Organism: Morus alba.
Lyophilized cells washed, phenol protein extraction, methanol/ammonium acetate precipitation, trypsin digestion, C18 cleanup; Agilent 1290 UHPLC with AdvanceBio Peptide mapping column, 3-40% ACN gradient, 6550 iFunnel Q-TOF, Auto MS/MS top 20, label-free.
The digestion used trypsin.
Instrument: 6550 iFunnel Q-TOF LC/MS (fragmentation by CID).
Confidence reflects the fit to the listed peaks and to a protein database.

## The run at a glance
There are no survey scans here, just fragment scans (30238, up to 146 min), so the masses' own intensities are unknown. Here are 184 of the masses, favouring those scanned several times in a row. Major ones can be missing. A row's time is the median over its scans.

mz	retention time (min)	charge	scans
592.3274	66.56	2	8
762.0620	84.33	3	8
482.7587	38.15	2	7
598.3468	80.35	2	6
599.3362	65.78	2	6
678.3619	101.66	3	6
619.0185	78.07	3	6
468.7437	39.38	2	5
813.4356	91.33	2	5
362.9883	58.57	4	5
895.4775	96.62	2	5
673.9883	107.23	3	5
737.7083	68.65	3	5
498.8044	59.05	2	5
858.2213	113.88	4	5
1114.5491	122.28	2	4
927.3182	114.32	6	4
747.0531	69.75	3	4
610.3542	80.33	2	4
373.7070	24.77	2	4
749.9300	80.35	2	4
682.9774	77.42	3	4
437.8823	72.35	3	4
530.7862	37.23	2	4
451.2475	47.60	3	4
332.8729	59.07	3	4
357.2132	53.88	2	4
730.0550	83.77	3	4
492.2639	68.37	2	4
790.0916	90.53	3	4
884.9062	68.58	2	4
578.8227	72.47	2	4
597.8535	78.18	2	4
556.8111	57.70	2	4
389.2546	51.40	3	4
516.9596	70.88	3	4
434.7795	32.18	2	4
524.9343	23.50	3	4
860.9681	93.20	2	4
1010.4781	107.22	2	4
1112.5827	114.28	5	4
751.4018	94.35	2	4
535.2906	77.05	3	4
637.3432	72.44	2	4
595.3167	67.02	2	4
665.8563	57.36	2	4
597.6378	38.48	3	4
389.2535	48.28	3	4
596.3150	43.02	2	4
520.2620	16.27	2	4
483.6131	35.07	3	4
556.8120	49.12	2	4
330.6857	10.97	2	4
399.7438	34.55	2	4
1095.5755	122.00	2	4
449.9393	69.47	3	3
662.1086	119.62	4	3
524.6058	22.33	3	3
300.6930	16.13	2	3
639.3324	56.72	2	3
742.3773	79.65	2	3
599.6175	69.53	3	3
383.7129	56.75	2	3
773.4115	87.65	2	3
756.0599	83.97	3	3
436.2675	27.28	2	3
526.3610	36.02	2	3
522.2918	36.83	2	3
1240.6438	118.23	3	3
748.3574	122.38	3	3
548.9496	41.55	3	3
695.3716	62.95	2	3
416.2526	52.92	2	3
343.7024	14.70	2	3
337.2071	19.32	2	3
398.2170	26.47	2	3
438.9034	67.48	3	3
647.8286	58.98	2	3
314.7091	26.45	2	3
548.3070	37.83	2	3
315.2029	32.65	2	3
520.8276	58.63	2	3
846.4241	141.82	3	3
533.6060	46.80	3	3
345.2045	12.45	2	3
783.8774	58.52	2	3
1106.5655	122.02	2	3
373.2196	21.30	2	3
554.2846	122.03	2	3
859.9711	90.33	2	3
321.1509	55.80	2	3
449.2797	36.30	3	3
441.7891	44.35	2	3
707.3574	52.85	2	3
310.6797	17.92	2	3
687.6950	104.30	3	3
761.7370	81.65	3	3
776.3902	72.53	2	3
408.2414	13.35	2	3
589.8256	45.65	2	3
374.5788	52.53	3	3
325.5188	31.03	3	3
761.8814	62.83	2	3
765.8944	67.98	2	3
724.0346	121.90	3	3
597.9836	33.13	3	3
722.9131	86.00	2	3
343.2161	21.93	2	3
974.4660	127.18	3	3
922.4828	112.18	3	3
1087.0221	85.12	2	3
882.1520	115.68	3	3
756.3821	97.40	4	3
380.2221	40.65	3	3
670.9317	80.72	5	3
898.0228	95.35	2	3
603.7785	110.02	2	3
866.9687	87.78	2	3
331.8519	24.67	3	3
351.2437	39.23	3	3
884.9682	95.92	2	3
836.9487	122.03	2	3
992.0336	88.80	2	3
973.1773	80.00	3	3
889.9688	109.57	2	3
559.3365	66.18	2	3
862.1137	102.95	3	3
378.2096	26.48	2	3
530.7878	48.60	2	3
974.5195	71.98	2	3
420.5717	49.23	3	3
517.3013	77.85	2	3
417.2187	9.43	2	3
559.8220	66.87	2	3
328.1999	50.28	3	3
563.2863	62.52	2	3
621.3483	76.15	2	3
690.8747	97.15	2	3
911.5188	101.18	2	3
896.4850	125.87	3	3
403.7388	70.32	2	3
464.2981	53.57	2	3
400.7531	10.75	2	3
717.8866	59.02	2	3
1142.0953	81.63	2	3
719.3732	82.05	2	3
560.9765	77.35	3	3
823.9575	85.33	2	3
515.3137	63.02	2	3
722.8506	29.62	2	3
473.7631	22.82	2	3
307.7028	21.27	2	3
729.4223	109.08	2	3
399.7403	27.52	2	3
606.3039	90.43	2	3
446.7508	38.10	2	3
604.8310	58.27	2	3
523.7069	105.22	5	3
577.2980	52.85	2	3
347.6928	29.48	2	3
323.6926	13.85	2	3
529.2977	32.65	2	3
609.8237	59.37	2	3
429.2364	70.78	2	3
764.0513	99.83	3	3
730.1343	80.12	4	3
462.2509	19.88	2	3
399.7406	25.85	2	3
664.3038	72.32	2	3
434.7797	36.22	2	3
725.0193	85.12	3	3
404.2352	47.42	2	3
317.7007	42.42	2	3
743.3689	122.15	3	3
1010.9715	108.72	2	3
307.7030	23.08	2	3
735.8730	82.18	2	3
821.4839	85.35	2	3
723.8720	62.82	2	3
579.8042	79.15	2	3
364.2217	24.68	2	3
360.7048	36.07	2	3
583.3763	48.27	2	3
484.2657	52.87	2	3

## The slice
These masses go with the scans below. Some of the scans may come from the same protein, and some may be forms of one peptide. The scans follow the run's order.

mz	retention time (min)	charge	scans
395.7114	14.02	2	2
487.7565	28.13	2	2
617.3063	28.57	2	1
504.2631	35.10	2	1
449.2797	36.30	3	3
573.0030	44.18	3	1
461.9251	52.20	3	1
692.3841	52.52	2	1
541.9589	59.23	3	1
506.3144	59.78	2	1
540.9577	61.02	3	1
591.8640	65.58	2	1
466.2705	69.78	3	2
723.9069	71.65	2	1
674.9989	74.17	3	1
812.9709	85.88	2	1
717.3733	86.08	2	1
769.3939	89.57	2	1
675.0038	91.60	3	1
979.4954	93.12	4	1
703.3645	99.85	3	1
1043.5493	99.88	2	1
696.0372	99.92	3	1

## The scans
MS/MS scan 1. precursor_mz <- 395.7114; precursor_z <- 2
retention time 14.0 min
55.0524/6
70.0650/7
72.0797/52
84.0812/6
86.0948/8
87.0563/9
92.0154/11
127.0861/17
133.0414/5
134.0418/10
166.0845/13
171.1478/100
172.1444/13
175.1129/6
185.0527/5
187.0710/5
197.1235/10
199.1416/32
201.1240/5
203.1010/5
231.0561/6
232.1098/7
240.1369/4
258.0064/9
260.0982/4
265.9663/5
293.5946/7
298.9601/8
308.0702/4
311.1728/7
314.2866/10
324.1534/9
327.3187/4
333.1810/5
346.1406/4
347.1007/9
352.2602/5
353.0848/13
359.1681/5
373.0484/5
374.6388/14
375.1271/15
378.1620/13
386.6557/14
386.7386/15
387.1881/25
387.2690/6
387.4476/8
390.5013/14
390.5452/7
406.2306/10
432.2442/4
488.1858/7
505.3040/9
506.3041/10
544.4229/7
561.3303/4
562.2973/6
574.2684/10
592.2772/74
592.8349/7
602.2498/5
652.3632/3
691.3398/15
Identified fragments: 333.1810: y3; 432.2442: y4; 592.2772: y5; 691.3398: y6; 199.1416: b2; 359.1681: b3; 201.1240: y2-NH3; 574.2684: y5-H2O; 171.1478: a2; 187.0710: internal DA; 72.0797: V immonium; 84.0812: K-NH3 immonium; 133.0414: C(cam) immonium
Peptide: VVC(+57.02)VDAK (good, 85%)
From: Sialate O-acetylesterase domain-containing protein (L484_027473, W9S657, Morus notabilis)

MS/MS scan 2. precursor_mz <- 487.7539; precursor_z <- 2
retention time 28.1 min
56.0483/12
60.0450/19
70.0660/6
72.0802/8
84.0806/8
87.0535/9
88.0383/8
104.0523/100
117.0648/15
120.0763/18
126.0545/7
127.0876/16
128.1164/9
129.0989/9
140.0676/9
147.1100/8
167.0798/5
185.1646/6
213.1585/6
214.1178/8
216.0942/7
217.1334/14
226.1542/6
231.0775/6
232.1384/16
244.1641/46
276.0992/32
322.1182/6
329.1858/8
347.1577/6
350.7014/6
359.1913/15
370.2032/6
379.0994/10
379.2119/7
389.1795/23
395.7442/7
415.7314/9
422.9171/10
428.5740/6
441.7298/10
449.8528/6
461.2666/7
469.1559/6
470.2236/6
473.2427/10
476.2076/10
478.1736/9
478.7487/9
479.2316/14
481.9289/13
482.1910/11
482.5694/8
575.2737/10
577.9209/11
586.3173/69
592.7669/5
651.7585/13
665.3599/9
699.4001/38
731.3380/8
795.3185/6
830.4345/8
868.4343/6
Identified fragments: 147.1100: y1; 244.1641: y2; 359.1913: y3; 586.3173: y5; 699.4001: y6; 830.4345: y7; 415.7314: y7^2+; 276.0992: b3; 389.1795: b4; 731.3380: b7; 226.1542: y2-H2O; 470.2236: y4-NH3; 60.0450: a1; 117.0648: a2; 478.7487: parent-H2O^2+; 479.2316: parent-NH3^2+; 185.1646: internal LV-CO; 213.1585: internal LV; 70.0660: P immonium; 72.0802: V immonium; 84.0806: K-NH3 immonium; 88.0383: D immonium; 104.0523: M immonium
Peptide: SGMLVQDPK (firm, 99%)
From: UBA and UBX domain-containing protein (L484_004071, W9R470, Morus notabilis)

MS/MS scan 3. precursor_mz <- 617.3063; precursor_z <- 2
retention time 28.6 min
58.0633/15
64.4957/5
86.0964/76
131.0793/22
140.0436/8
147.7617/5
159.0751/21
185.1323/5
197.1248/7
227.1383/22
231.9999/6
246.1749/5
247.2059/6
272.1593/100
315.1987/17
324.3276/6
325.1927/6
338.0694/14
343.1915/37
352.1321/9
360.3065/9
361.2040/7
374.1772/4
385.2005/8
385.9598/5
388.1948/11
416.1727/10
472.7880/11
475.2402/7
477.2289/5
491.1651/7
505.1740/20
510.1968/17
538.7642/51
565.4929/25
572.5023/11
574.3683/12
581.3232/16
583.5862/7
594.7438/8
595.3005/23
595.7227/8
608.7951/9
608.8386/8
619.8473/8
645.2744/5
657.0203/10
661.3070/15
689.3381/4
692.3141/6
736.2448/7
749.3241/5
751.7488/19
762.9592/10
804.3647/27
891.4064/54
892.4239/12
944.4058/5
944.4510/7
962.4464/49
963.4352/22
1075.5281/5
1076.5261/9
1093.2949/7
Identified fragments: 246.1749: y2; 361.2040: y3; 689.3381: y6; 804.3647: y7; 891.4064: y8; 962.4464: y9; 1075.5281: y10; 159.0751: b2; 272.1593: b3; 343.1915: b4; 944.4058: y9-H2O; 325.1927: b4-H2O; 131.0793: a2; 315.1987: a4; 608.7951: parent-NH3^2+; 416.1727: internal SDNV; 86.0964: L/I immonium
Peptide: SALASDNVDDVK (firm, 99%)
From: Endoplasmin homolog (L484_021880, W9SBY5, Morus notabilis)

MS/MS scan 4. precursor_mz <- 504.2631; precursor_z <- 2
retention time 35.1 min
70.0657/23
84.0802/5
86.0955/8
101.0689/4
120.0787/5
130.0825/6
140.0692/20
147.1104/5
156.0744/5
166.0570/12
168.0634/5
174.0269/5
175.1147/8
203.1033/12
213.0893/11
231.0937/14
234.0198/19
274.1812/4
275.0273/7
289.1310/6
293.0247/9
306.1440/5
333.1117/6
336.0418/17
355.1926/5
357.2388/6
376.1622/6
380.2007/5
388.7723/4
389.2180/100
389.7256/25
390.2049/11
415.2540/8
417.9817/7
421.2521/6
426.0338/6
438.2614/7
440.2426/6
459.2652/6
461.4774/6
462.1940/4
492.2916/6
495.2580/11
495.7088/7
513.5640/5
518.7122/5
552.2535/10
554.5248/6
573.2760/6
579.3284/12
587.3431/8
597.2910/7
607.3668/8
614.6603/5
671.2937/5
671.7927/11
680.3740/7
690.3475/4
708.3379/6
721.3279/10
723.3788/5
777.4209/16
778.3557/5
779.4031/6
Identified fragments: 421.2521: y3; 492.2916: y4; 579.3284: y5; 680.3740: y6; 777.4209: y7; 389.2180: y7^2+; 231.0937: b2; 213.0893: b2-H2O; 203.1033: a2; 495.2580: parent-H2O^2+; 306.1440: internal SAF; 70.0657: P immonium; 120.0787: F immonium
Peptide: ETPTSAFVR (firm, 98%)
From: DNA-damage-repair/toleration protein (L484_006170, W9QKH1, Morus notabilis)

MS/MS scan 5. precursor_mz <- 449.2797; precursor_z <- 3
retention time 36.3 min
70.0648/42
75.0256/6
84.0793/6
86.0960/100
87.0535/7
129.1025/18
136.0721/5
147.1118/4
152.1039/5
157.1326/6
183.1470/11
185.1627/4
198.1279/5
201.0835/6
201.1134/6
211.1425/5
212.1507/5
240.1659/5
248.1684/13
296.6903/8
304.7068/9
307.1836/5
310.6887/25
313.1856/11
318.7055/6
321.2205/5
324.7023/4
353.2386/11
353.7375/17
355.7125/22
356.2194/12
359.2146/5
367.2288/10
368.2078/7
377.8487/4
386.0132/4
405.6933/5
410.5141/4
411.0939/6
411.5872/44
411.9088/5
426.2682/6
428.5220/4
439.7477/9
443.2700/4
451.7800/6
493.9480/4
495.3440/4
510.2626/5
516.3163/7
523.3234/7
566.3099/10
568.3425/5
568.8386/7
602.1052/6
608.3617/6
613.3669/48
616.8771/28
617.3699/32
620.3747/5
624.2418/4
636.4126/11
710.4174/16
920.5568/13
Identified fragments: 147.1118: y1; 516.3163: y5; 613.3669: y6; 307.1836: y6^2+; 710.4174: y7; 355.7125: y7^2+; 920.5568: y9; 568.3425: y11^2+; 616.8771: y12^2+; 211.1425: b2; 426.2682: b4; 523.3234: b5; 636.4126: b6; 318.7055: b6^2+; 367.2288: b7^2+; 129.1025: y1-H2O; 608.3617: y12-NH3^2+; 183.1470: a2; 443.2700: parent-H2O^3+; 313.1856: internal PSK; 620.3747: internal PSKPLP; 70.0648: P immonium; 84.0793: K-NH3 immonium; 86.0960: L/I immonium
Peptide: LPSKPLPPAQAVK (firm, 99%)
From: Hyaluronan/mRNA-binding protein domain-containing protein (L484_024026, W9RPW5, Morus notabilis)

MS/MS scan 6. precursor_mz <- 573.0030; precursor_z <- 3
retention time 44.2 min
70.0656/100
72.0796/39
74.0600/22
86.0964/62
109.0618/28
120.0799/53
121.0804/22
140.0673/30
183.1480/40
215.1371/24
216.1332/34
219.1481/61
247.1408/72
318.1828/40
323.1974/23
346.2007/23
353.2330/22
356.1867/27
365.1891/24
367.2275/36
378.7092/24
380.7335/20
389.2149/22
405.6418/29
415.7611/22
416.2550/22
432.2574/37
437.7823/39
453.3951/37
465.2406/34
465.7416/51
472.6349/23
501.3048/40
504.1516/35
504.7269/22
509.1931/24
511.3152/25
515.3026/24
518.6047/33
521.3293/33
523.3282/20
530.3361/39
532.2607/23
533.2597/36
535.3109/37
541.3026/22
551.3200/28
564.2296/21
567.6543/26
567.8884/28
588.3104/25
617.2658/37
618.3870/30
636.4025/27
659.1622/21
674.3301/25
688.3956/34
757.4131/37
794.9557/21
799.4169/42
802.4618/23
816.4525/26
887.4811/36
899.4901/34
Relative to scan 5, the neutral mass is about 371.17 Da heavier. Recurring here: that scan's b5, b6 and b7^2+. Moved by the same mass, divided by the ion's charge: that scan's y5 to 887.4811 (y8 here), y7^2+ to 541.3026 (y10^2+ here), y12^2+ to 802.4618 (y15^2+ here).
Identified fragments: 688.3956: y6; 816.4525: y7; 887.4811: y8; 541.3026: y10^2+; 802.4618: y15^2+; 535.3109: y15^3+; 523.3282: b5; 636.4025: b6; 367.2275: b7^2+; 415.7611: b8^2+; 515.3026: b10^2+; 799.4169: y7-NH3; 618.3870: b6-H2O; 183.1480: a2; 465.2406: internal PPAQA; 70.0656: P immonium; 72.0796: V immonium; 86.0964: L/I immonium
Peptide: LPSKPLPPAQAVKEAK(+43.01) (good, 85%)
From: Hyaluronan/mRNA-binding protein domain-containing protein (L484_024026, W9RPW5, Morus notabilis)

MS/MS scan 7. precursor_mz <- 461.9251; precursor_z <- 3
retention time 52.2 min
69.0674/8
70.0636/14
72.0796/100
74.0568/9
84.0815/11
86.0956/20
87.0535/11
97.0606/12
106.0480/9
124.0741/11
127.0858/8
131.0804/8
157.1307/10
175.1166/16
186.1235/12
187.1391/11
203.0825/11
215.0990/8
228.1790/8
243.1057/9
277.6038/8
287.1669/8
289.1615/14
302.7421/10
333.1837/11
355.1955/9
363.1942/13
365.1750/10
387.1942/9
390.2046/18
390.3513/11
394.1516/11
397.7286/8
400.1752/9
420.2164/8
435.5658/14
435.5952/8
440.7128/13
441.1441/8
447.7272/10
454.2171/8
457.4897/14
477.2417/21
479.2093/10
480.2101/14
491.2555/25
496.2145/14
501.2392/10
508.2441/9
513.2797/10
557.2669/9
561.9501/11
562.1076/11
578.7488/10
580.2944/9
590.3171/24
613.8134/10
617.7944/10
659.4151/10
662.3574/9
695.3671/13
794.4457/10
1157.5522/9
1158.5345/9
Identified fragments: 175.1166: y1; 333.1837: y3; 390.2046: y4; 491.2555: y5; 590.3171: y6; 400.1752: b4; 695.3671: b7; 794.4457: b8; 479.2093: b5-H2O; 480.2101: b5-NH3; 87.0535: a1; 186.1235: a2; 70.0636: P immonium; 72.0796: V immonium
Peptide: NVDAPVVVVTGASR (firm, 99%)
From: 3-oxoacyl-[acyl-carrier-protein] reductase (L484_006908, W9RYU2, Morus notabilis)

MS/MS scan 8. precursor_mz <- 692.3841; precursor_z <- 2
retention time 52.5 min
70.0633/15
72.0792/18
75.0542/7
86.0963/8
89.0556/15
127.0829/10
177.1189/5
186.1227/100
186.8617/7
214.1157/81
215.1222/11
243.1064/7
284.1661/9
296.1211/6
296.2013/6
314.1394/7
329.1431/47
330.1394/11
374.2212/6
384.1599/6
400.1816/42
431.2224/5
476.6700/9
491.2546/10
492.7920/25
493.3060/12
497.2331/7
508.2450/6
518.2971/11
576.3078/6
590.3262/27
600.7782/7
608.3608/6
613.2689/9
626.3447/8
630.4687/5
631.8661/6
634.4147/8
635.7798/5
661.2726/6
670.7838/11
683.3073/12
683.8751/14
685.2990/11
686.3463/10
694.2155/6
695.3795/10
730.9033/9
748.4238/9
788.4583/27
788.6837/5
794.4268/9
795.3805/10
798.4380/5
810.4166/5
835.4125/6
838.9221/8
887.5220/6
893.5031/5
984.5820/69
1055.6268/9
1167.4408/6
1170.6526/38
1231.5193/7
Same neutral mass as scan 7, in a different charge state and at about the same time. The peaks in common include that scan's b4, b7, y5 and y6.
Identified fragments: 491.2546: y5; 590.3262: y6; 788.4583: y8; 887.5220: y9; 984.5820: y10; 492.7920: y10^2+; 1055.6268: y11; 1170.6526: y12; 214.1157: b2; 329.1431: b3; 400.1816: b4; 497.2331: b5; 695.3795: b7; 794.4268: b8; 893.5031: b9; 626.3447: y13-H2O^2+; 186.1227: a2; 683.8751: parent-NH3^2+; 70.0633: P immonium; 72.0792: V immonium
Peptide: NVDAPVVVVTGASR (firm, 99%)
From: 3-oxoacyl-[acyl-carrier-protein] reductase (L484_006908, W9RYU2, Morus notabilis)

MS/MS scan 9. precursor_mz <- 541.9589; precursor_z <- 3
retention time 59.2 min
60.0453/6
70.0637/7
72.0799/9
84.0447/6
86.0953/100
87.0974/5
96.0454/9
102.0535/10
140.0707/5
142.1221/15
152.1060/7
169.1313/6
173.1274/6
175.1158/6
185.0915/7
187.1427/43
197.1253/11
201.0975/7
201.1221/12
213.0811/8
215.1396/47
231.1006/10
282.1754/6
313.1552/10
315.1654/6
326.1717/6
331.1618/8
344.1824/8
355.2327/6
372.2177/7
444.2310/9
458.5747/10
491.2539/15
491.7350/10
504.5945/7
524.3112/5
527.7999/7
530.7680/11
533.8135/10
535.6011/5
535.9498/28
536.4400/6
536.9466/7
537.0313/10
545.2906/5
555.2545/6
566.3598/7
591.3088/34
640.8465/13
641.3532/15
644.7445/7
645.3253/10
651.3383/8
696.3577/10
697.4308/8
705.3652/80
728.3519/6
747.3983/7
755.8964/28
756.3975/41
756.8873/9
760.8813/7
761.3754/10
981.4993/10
Identified fragments: 175.1158: y1; 651.3383: y5; 326.1717: y5^2+; 981.4993: y8; 491.2539: y8^2+; 591.3088: y10^2+; 640.8465: y11^2+; 705.3652: y12^2+; 755.8964: y13^2+; 215.1396: b2; 344.1824: b3; 696.3577: y12-H2O^2+; 197.1253: b2-H2O; 187.1427: a2; 535.9498: parent-H2O^3+; 173.1274: internal VT-CO; 201.1221: internal VT; 331.1618: internal SDK; 60.0453: S immonium; 72.0799: V immonium; 84.0447: E-H2O immonium; 86.0953: L/I immonium; 102.0535: E immonium; 87.0974: L/I immonium M+1; 641.3532: y11^2+ M+1; 756.3975: y13^2+ M+1
Peptide: LTEVTVSDKLESFR (firm, 99%)
From: Putative Xaa-Pro aminopeptidase P (L484_009039, W9RAY7, Morus notabilis)

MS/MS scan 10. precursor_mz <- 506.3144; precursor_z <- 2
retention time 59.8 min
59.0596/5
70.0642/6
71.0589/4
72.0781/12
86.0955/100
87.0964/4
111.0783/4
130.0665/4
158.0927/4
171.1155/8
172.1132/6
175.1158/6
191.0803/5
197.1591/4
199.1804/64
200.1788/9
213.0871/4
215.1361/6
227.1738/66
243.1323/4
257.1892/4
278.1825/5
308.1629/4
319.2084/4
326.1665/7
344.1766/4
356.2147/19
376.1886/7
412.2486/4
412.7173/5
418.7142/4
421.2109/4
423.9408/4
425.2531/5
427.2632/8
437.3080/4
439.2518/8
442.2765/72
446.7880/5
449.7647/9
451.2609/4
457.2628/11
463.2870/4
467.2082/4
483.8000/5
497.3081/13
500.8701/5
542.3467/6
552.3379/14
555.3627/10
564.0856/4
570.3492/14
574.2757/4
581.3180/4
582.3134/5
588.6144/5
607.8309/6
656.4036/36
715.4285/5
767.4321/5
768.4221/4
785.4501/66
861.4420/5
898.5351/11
Identified fragments: 175.1158: y1; 442.2765: y4; 555.3627: y5; 278.1825: y5^2+; 656.4036: y6; 785.4501: y7; 898.5351: y8; 449.7647: y8^2+; 227.1738: b2; 356.2147: b3; 457.2628: b4; 570.3492: b5; 158.0927: y1-NH3; 425.2531: y4-NH3; 767.4321: y7-H2O; 768.4221: y7-NH3; 439.2518: b4-H2O; 552.3379: b5-H2O; 199.1804: a2; 497.3081: parent-H2O^2+; 215.1361: internal TI; 243.1323: internal LE; 326.1665: internal LET-H2O; 344.1766: internal LET; 70.0642: P immonium; 86.0955: L/I immonium
Peptide: ILETIPLGR (firm, 99%)
From: 3-oxoacyl-[acyl-carrier-protein] reductase (L484_006908, W9RYU2, Morus notabilis)

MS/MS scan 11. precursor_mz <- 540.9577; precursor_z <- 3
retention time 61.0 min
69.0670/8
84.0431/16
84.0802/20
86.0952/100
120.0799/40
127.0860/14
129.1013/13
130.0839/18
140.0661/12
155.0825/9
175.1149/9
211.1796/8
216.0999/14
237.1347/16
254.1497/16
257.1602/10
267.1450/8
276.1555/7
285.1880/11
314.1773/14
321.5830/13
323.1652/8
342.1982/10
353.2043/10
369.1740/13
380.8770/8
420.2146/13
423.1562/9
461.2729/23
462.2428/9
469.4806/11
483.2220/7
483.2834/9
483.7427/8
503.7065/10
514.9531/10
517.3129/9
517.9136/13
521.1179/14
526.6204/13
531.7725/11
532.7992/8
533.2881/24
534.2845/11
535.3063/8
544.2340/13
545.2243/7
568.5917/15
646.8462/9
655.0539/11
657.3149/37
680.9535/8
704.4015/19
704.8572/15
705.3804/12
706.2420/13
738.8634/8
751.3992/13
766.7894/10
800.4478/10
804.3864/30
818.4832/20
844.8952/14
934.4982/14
Identified fragments: 276.1555: y2; 420.2146: y4; 533.2881: y5; 267.1450: y5^2+; 704.4015: y6; 544.2340: b5; 657.3149: b6; 804.3864: b7; 129.1013: y1-H2O; 130.0839: y1-NH3; 800.4478: y7-NH3; 84.0431: E-H2O immonium; 84.0802: K-NH3 immonium; 86.0952: L/I immonium; 120.0799: F immonium
Peptide: KGNDEIFIK(+43.01)LGSEK (good, 90%)
From: Hyaluronan/mRNA-binding protein domain-containing protein (L484_024026, W9RPW5, Morus notabilis)

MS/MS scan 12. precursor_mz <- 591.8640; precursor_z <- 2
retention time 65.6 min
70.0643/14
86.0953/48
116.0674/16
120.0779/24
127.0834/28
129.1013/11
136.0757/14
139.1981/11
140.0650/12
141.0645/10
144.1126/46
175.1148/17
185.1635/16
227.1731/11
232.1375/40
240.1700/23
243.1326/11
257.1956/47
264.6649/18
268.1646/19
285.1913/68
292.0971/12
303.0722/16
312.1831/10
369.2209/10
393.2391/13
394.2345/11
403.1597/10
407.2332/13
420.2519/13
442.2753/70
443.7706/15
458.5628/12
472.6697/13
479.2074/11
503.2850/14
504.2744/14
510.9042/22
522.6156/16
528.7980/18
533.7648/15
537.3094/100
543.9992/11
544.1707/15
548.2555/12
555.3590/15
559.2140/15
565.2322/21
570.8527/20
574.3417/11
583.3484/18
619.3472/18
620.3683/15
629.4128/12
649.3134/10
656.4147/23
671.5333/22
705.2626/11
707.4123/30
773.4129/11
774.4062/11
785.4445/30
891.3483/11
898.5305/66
Against scan 10, this peptide measures about 171.10 Da heavier. Shared peaks include scan 10's y4, y5, y7 and y8.
Identified fragments: 232.1375: y2; 442.2753: y4; 555.3590: y5; 785.4445: y7; 898.5305: y8; 285.1913: b2; 268.1646: b2-NH3; 144.1126: a1; 257.1956: a2; 583.3484: parent-NH3^2+; 70.0643: P immonium; 86.0953: L/I immonium
Peptide: K(+43.01)ILETIPLGR (good, 90%)
From: 3-oxoacyl-[acyl-carrier-protein] reductase (L484_006908, W9RYU2, Morus notabilis)

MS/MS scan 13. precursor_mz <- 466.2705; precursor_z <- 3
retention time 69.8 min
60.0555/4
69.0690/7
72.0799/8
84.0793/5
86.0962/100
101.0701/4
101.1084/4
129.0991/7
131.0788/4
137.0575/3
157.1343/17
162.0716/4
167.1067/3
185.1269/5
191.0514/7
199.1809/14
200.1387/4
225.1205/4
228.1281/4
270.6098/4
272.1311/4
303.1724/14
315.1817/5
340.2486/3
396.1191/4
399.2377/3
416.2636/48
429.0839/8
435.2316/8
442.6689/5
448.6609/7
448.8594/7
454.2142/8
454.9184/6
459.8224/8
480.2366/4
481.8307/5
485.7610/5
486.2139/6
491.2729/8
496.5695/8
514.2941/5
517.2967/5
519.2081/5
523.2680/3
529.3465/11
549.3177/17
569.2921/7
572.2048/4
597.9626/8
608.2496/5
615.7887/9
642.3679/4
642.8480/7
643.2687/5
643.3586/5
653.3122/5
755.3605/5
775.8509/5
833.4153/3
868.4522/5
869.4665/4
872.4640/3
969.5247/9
Identified fragments: 303.1724: y2; 416.2636: y3; 529.3465: y4; 969.5247: y8; 549.3177: y9^2+; 642.3679: y10^2+; 755.3605: b6; 868.4522: b7; 491.2729: b8^2+; 399.2377: y3-NH3; 315.1817: internal WK; 84.0793: K-NH3 immonium; 86.0962: L/I immonium; 101.0701: Q immonium; 101.1084: K immonium
Peptide: IWKPDDLILQR (firm, 99%)
From: WD repeat-containing protein 61 (L484_027335, W9QJV4, Morus notabilis)

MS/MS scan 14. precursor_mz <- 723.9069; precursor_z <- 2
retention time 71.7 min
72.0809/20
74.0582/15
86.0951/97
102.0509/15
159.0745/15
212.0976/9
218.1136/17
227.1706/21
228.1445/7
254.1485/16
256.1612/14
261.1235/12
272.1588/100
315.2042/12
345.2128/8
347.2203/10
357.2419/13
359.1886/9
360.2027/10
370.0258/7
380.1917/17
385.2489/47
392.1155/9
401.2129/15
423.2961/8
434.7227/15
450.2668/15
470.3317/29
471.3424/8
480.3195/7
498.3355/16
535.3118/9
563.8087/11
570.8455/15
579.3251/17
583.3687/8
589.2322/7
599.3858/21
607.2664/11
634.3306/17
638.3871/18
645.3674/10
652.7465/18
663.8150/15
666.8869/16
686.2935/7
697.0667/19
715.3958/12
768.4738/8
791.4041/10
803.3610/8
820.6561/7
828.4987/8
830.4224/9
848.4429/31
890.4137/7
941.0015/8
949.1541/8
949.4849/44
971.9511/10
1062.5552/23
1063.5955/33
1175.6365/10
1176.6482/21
Identified fragments: 791.4041: y7; 848.4429: y8; 949.4849: y9; 1062.5552: y10; 1175.6365: y11; 159.0745: b2; 272.1588: b3; 385.2489: b4; 498.3355: b5; 599.3858: b6; 830.4224: y8-H2O; 579.3251: y11-H2O^2+; 254.1485: b3-H2O; 480.3195: b5-H2O; 638.3871: b7-H2O; 470.3317: a5; 715.3958: parent-NH3^2+; 359.1886: internal LTGS; 72.0809: V immonium; 86.0951: L/I immonium
Peptide: SALLLTGSLDETVK (good, 90%)
From: WD repeat-containing protein 61 (L484_027335, W9QJV4, Morus notabilis)

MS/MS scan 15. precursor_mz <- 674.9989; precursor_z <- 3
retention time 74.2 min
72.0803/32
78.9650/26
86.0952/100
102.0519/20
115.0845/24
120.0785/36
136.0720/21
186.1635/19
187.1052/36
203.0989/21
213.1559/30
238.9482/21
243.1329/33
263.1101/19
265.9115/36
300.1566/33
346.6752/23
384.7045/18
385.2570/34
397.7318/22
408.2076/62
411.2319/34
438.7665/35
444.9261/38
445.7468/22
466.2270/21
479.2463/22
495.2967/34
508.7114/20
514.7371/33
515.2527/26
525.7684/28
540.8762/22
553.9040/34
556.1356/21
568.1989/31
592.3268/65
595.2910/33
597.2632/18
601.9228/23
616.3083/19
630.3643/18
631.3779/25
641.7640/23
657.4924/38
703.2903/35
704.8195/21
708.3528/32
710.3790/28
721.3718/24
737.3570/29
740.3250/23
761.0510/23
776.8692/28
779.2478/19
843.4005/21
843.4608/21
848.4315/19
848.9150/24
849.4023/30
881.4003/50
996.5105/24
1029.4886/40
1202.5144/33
Identified fragments: 408.2076: y4; 479.2463: y5; 592.3268: y6; 721.3718: y7; 881.4003: y8; 514.7371: y9^2+; 1202.5144: y11; 595.2910: b5; 411.2319: b7^2+; 445.7468: b8-H2O^2+; 843.4005: b15-NH3^2+; 86.0952: L/I immonium; 120.0785: F immonium
Peptide: LQHDTLISSFC(+57.02)EIASSSK (good, 90%)
From: UBA and UBX domain-containing protein (L484_004071, W9R470, Morus notabilis)

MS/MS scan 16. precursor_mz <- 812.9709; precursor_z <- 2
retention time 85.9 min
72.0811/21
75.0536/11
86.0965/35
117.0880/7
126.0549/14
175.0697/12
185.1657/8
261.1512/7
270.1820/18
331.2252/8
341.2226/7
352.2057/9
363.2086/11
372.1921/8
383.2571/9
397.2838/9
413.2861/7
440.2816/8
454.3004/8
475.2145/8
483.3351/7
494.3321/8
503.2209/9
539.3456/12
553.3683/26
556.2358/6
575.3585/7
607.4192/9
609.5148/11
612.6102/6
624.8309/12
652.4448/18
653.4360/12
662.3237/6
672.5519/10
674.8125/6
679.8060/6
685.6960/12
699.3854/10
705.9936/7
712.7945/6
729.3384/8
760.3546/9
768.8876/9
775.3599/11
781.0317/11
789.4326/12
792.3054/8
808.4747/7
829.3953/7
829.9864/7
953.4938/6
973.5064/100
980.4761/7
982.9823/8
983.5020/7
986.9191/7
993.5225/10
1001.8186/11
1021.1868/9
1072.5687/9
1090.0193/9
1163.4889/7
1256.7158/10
Identified fragments: 973.5064: y10; 1072.5687: y11; 1256.7158: y13; 270.1820: b3; 440.2816: b5; 553.3683: b6; 652.4448: b7; 72.0811: V immonium; 86.0965: L/I immonium
Peptide: VGLVALVPC(+57.02)AVGGTAIK (good, 90%)
From: Sialate O-acetylesterase domain-containing protein (L484_027473, W9S657, Morus notabilis)

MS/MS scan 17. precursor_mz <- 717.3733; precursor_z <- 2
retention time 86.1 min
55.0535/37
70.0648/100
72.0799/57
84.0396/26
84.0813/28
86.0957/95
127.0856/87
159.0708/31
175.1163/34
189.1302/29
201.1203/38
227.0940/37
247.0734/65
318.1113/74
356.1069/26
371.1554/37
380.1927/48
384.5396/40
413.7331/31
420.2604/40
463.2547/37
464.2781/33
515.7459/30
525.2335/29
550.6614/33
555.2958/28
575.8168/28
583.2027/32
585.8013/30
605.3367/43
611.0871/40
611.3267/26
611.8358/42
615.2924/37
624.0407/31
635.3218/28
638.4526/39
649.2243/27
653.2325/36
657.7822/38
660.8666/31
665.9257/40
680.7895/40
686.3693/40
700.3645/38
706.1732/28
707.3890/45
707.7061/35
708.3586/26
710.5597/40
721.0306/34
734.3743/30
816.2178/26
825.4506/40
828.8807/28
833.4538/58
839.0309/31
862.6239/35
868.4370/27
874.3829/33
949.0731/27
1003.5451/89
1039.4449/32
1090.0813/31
Identified fragments: 175.1163: y1; 605.3367: y5; 734.3743: y6; 833.4538: y7; 1003.5451: y9; 318.1113: b3; 700.3645: b7; 708.3586: parent-H2O^2+; 70.0648: P immonium; 72.0799: V immonium; 86.0957: L/I immonium
Peptide: AMDIGLVEFSPVR (firm, 99%)
From: Uncharacterized protein (L484_008392, W9SGS5, Morus notabilis)

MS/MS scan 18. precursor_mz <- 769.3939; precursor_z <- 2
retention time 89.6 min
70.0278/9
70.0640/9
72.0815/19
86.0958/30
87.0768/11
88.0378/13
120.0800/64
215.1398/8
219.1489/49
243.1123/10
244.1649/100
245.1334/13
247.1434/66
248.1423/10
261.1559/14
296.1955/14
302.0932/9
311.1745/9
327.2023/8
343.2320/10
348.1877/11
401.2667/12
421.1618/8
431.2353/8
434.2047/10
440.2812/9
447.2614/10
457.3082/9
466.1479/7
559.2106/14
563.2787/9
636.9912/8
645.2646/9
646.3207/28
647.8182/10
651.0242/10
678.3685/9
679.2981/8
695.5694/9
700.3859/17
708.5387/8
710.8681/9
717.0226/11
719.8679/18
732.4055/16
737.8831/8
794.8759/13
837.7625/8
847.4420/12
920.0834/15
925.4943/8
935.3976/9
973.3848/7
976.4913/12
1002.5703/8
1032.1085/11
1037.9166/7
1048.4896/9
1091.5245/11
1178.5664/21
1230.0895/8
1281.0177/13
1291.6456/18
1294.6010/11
Identified fragments: 244.1649: y2; 343.2320: y3; 700.3859: y6; 847.4420: y7; 976.4913: y8; 1091.5245: y9; 1178.5664: y10; 1291.6456: y11; 646.3207: y11^2+; 719.8679: y12^2+; 247.1434: b2; 447.2614: b4; 1294.6010: b11; 935.3976: b8-H2O; 219.1489: a2; 70.0640: P immonium; 72.0815: V immonium; 86.0958: L/I immonium; 88.0378: D immonium; 120.0800: F immonium
Peptide: VFISDEFDELVPK (firm, 99%)
From: Endoplasmin homolog (L484_021880, W9SBY5, Morus notabilis)

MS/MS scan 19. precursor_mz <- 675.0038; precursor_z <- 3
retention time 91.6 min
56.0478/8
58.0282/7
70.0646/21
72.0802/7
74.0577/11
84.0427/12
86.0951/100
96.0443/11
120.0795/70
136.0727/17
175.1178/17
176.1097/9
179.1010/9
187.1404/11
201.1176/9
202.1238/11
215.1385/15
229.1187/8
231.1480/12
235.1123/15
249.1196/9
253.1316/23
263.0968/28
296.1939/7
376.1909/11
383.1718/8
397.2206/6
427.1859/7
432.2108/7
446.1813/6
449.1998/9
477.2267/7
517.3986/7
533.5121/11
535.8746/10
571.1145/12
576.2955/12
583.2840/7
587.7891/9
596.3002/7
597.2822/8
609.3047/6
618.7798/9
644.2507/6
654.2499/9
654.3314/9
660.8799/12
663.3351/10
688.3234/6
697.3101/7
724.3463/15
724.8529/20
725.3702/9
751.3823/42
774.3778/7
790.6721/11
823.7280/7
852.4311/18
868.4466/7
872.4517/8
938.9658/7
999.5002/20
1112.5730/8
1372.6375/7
Identified fragments: 175.1178: y1; 583.2840: y5; 654.3314: y6; 751.3823: y7; 852.4311: y8; 999.5002: y9; 1112.5730: y10; 724.3463: y13^2+; 263.0968: b2; 376.1909: b3; 477.2267: b4; 576.2955: b5; 1372.6375: y12-H2O; 872.4517: y16-NH3^2+; 235.1123: a2; 215.1385: internal LT; 229.1187: internal DL; 249.1196: internal FT; 449.1998: internal GDYL; 70.0646: P immonium; 72.0802: V immonium; 86.0951: L/I immonium; 120.0795: F immonium; 136.0727: Y immonium; 724.8529: y13^2+ M+1
Peptide: FDLTVGDYLFTPAGDVHR (firm, 99%)
From: DNA-damage-repair/toleration protein (L484_006170, W9QKH1, Morus notabilis)

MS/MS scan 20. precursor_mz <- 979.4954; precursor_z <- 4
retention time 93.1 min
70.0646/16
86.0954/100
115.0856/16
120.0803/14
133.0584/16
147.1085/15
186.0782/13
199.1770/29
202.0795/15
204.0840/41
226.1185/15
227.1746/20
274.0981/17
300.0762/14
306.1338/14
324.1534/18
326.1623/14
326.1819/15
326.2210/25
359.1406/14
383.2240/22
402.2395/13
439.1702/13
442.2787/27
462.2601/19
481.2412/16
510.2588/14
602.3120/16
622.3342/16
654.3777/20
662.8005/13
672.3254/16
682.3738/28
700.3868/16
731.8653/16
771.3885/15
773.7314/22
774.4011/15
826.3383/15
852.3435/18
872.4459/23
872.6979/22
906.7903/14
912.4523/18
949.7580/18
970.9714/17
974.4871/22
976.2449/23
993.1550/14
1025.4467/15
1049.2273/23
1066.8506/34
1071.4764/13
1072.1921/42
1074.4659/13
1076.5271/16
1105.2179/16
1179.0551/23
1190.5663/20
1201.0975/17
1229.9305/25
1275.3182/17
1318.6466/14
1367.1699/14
Identified fragments: 442.2787: y4; 672.3254: y6; 771.3885: y7; 872.4459: y8; 510.2588: y9^2+; 1076.5271: y10; 1190.5663: y11; 1318.6466: y23^2+; 1367.1699: y24^2+; 227.1746: b2; 700.3868: b7; 682.3738: b7-H2O; 199.1770: a2; 974.4871: parent-H2O^4+; 324.1534: internal PPE; 481.2412: internal PSAPQ; 70.0646: P immonium; 86.0954: L/I immonium; 120.0803: F immonium
Peptide: LLSGETVPSAPQPPEPVHHTITFWTNGFTVDDGPLR isolated at M+2 (fair, 80%) / LLSGETVPSAPQ(+0.98)PPEPVHHTITFWTNGFTVDDGPLR isolated at M+1 (speculative, 5%)
From: UBA and UBX domain-containing protein (L484_004071, W9R470, Morus notabilis)

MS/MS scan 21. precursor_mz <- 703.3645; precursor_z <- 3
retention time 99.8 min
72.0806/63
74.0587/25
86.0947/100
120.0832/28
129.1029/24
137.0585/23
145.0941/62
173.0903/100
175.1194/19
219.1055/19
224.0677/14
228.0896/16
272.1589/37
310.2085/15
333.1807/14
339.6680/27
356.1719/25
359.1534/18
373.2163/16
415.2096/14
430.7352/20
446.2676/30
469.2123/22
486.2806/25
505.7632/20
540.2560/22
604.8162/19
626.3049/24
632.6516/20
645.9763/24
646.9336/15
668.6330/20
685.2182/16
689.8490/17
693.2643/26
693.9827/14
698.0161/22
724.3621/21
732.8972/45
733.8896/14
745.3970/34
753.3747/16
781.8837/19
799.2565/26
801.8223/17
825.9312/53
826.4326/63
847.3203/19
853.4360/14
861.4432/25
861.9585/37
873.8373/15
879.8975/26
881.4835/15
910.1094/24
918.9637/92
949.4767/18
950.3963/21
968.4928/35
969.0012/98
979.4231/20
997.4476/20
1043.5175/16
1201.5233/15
Identified fragments: 175.1194: y1; 446.2676: y4; 745.3970: y7; 486.2806: y9^2+; 732.8972: y14^2+; 825.9312: y15^2+; 861.4432: y16^2+; 918.9637: y17^2+; 968.4928: y18^2+; 173.0903: b2; 272.1589: b3; 724.3621: y14-NH3^2+; 626.3049: b6-H2O; 74.0587: a1; 145.0941: a2; 72.0806: V immonium; 86.0947: L/I immonium; 826.4326: y15^2+ M+1
Peptide: TAVDAWGTVDVLINNAGITR with a sodium ion in place of a proton (+21.982 Da) (unlocalised) (tentative, 40%)
From: 3-oxoacyl-[acyl-carrier-protein] reductase (L484_006908, W9RYU2, Morus notabilis), if the peptide is right

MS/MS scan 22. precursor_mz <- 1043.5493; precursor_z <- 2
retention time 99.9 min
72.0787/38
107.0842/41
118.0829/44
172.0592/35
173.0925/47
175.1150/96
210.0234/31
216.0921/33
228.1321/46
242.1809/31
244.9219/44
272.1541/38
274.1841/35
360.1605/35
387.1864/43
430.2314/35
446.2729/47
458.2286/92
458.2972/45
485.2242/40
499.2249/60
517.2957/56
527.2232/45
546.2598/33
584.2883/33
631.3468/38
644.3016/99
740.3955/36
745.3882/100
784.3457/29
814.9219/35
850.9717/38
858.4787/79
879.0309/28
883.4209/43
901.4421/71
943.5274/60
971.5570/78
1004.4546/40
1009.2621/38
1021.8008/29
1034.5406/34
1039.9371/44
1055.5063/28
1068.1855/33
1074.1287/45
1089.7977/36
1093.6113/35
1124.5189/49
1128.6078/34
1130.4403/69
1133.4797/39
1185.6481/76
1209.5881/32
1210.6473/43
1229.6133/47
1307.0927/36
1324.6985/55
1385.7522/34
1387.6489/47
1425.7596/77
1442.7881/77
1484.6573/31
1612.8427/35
Identified fragments: 446.2729: y4; 631.3468: y6; 745.3882: y7; 858.4787: y8; 971.5570: y9; 1185.6481: y11; 1385.7522: y13; 1442.7881: y14; 173.0925: b2; 387.1864: b4; 458.2286: b5; 644.3016: b6; 901.4421: b9; 1425.7596: y14-NH3; 883.4209: b9-H2O; 430.2314: a5; 1034.5406: parent-H2O^2+; 72.0787: V immonium
Peptide: TAVDAWGTVDVLINNAGITR (firm, 99%)
From: 3-oxoacyl-[acyl-carrier-protein] reductase (L484_006908, W9RYU2, Morus notabilis)

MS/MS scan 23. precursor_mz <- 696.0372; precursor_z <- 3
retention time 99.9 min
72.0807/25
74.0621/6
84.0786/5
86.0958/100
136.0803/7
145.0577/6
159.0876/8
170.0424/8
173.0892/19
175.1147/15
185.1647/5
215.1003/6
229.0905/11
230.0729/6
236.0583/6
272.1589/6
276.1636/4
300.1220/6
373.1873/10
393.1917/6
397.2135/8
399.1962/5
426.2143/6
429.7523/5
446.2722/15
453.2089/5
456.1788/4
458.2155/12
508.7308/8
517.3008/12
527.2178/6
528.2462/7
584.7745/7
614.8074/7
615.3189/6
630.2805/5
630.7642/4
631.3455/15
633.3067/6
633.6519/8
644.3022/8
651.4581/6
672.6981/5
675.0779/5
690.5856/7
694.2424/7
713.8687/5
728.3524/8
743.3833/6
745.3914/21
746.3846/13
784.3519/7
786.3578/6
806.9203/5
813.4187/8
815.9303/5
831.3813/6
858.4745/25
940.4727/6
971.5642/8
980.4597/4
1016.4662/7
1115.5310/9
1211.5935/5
The same neutral mass as scan 22, in a different charge state and at about the same time. The peaks in common include that scan's b2, b6, y4, y6, y7, y8 and y9.
Identified fragments: 175.1147: y1; 276.1636: y2; 446.2722: y4; 517.3008: y5; 631.3455: y6; 745.3914: y7; 858.4745: y8; 971.5642: y9; 173.0892: b2; 272.1589: b3; 458.2155: b5; 644.3022: b6; 1016.4662: b10; 1115.5310: b11; 728.3524: y7-NH3; 784.3519: b8-H2O; 215.1003: internal VD; 229.0905: internal NN; 72.0807: V immonium; 86.0958: L/I immonium
Peptide: TAVDAWGTVDVLINNAGITR (firm, 99%)
From: 3-oxoacyl-[acyl-carrier-protein] reductase (L484_006908, W9RYU2, Morus notabilis)

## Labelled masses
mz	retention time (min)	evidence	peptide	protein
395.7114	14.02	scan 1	VVC(+57.02)VDAK	Sialate O-acetylesterase domain-containing protein (W9S657)
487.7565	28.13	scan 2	SGMLVQDPK	UBA and UBX domain-containing protein (W9R470)
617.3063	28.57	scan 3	SALASDNVDDVK	Endoplasmin homolog (W9SBY5)
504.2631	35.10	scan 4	ETPTSAFVR	DNA-damage-repair/toleration protein (W9QKH1)
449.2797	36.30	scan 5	LPSKPLPPAQAVK	Hyaluronan/mRNA-binding protein domain-containing protein (W9RPW5)
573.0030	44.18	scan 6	LPSKPLPPAQAVKEAK(+43.01)	Hyaluronan/mRNA-binding protein domain-containing protein (W9RPW5)
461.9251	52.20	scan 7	NVDAPVVVVTGASR	3-oxoacyl-[acyl-carrier-protein] reductase (W9RYU2)
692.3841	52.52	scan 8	NVDAPVVVVTGASR	3-oxoacyl-[acyl-carrier-protein] reductase (W9RYU2)
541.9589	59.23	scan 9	LTEVTVSDKLESFR	Putative Xaa-Pro aminopeptidase P (W9RAY7)
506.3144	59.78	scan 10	ILETIPLGR	3-oxoacyl-[acyl-carrier-protein] reductase (W9RYU2)
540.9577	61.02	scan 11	KGNDEIFIK(+43.01)LGSEK	Hyaluronan/mRNA-binding protein domain-containing protein (W9RPW5)
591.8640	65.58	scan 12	K(+43.01)ILETIPLGR	3-oxoacyl-[acyl-carrier-protein] reductase (W9RYU2)
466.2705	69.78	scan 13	IWKPDDLILQR	WD repeat-containing protein 61 (W9QJV4)
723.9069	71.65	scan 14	SALLLTGSLDETVK	WD repeat-containing protein 61 (W9QJV4)
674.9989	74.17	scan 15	LQHDTLISSFC(+57.02)EIASSSK	UBA and UBX domain-containing protein (W9R470)
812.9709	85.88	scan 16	VGLVALVPC(+57.02)AVGGTAIK	Sialate O-acetylesterase domain-containing protein (W9S657)
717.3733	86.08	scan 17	AMDIGLVEFSPVR	Uncharacterized protein (W9SGS5)
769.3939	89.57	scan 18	VFISDEFDELVPK	Endoplasmin homolog (W9SBY5)
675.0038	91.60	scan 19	FDLTVGDYLFTPAGDVHR	DNA-damage-repair/toleration protein (W9QKH1)
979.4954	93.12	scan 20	LLSGETVPSAPQPPEPVHHTITFWTNGFTVDDGPLR isolated at M+2 (uncertain)	UBA and UBX domain-containing protein (W9R470)
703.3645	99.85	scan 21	TAVDAWGTVDVLINNAGITR plus a sodium ion in place of a proton (+21.982 Da), site not determined (only a guess)	3-oxoacyl-[acyl-carrier-protein] reductase (W9RYU2), if the peptide is right
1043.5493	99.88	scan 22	TAVDAWGTVDVLINNAGITR	3-oxoacyl-[acyl-carrier-protein] reductase (W9RYU2)
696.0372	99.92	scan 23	TAVDAWGTVDVLINNAGITR	3-oxoacyl-[acyl-carrier-protein] reductase (W9RYU2)

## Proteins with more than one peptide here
- Scans 1 and 16: 2 peptides of Sialate O-acetylesterase domain-containing protein (L484_027473, W9S657, Morus notabilis). These scans cover residues 96-112 and 213-219 of its 265 residues.
- Scans 2, 15 and 20: 3 peptides of UBA and UBX domain-containing protein (L484_004071, W9R470, Morus notabilis). These scans cover residues 10-27, 162-170 and 209-244 of its 416 residues.
- Scans 3 and 18: 2 peptides of Endoplasmin homolog (L484_021880, W9SBY5, Morus notabilis). These scans cover residues 422-434 and 649-660 of its 1004 residues.
- Scans 4 and 19: 2 peptides of DNA-damage-repair/toleration protein (L484_006170, W9QKH1, Morus notabilis). These scans cover residues 207-215 and 251-268 of its 309 residues.
- Scans 5, 6 and 11: 3 peptides of Hyaluronan/mRNA-binding protein domain-containing protein (L484_024026, W9RPW5, Morus notabilis). These scans cover residues 51-66 and 303-316 of its 463 residues.
- Scans 7, 8, 10, 12, 22 and 23: 4 peptides of 3-oxoacyl-[acyl-carrier-protein] reductase (L484_006908, W9RYU2, Morus notabilis). These scans cover residues 74-87, 148-167 and 275-284 of its 320 residues. Scan 21 may belong here too.
- Scans 13 and 14: 2 peptides of WD repeat-containing protein 61 (L484_027335, W9QJV4, Morus notabilis). These scans cover residues 30-54 of its 317 residues.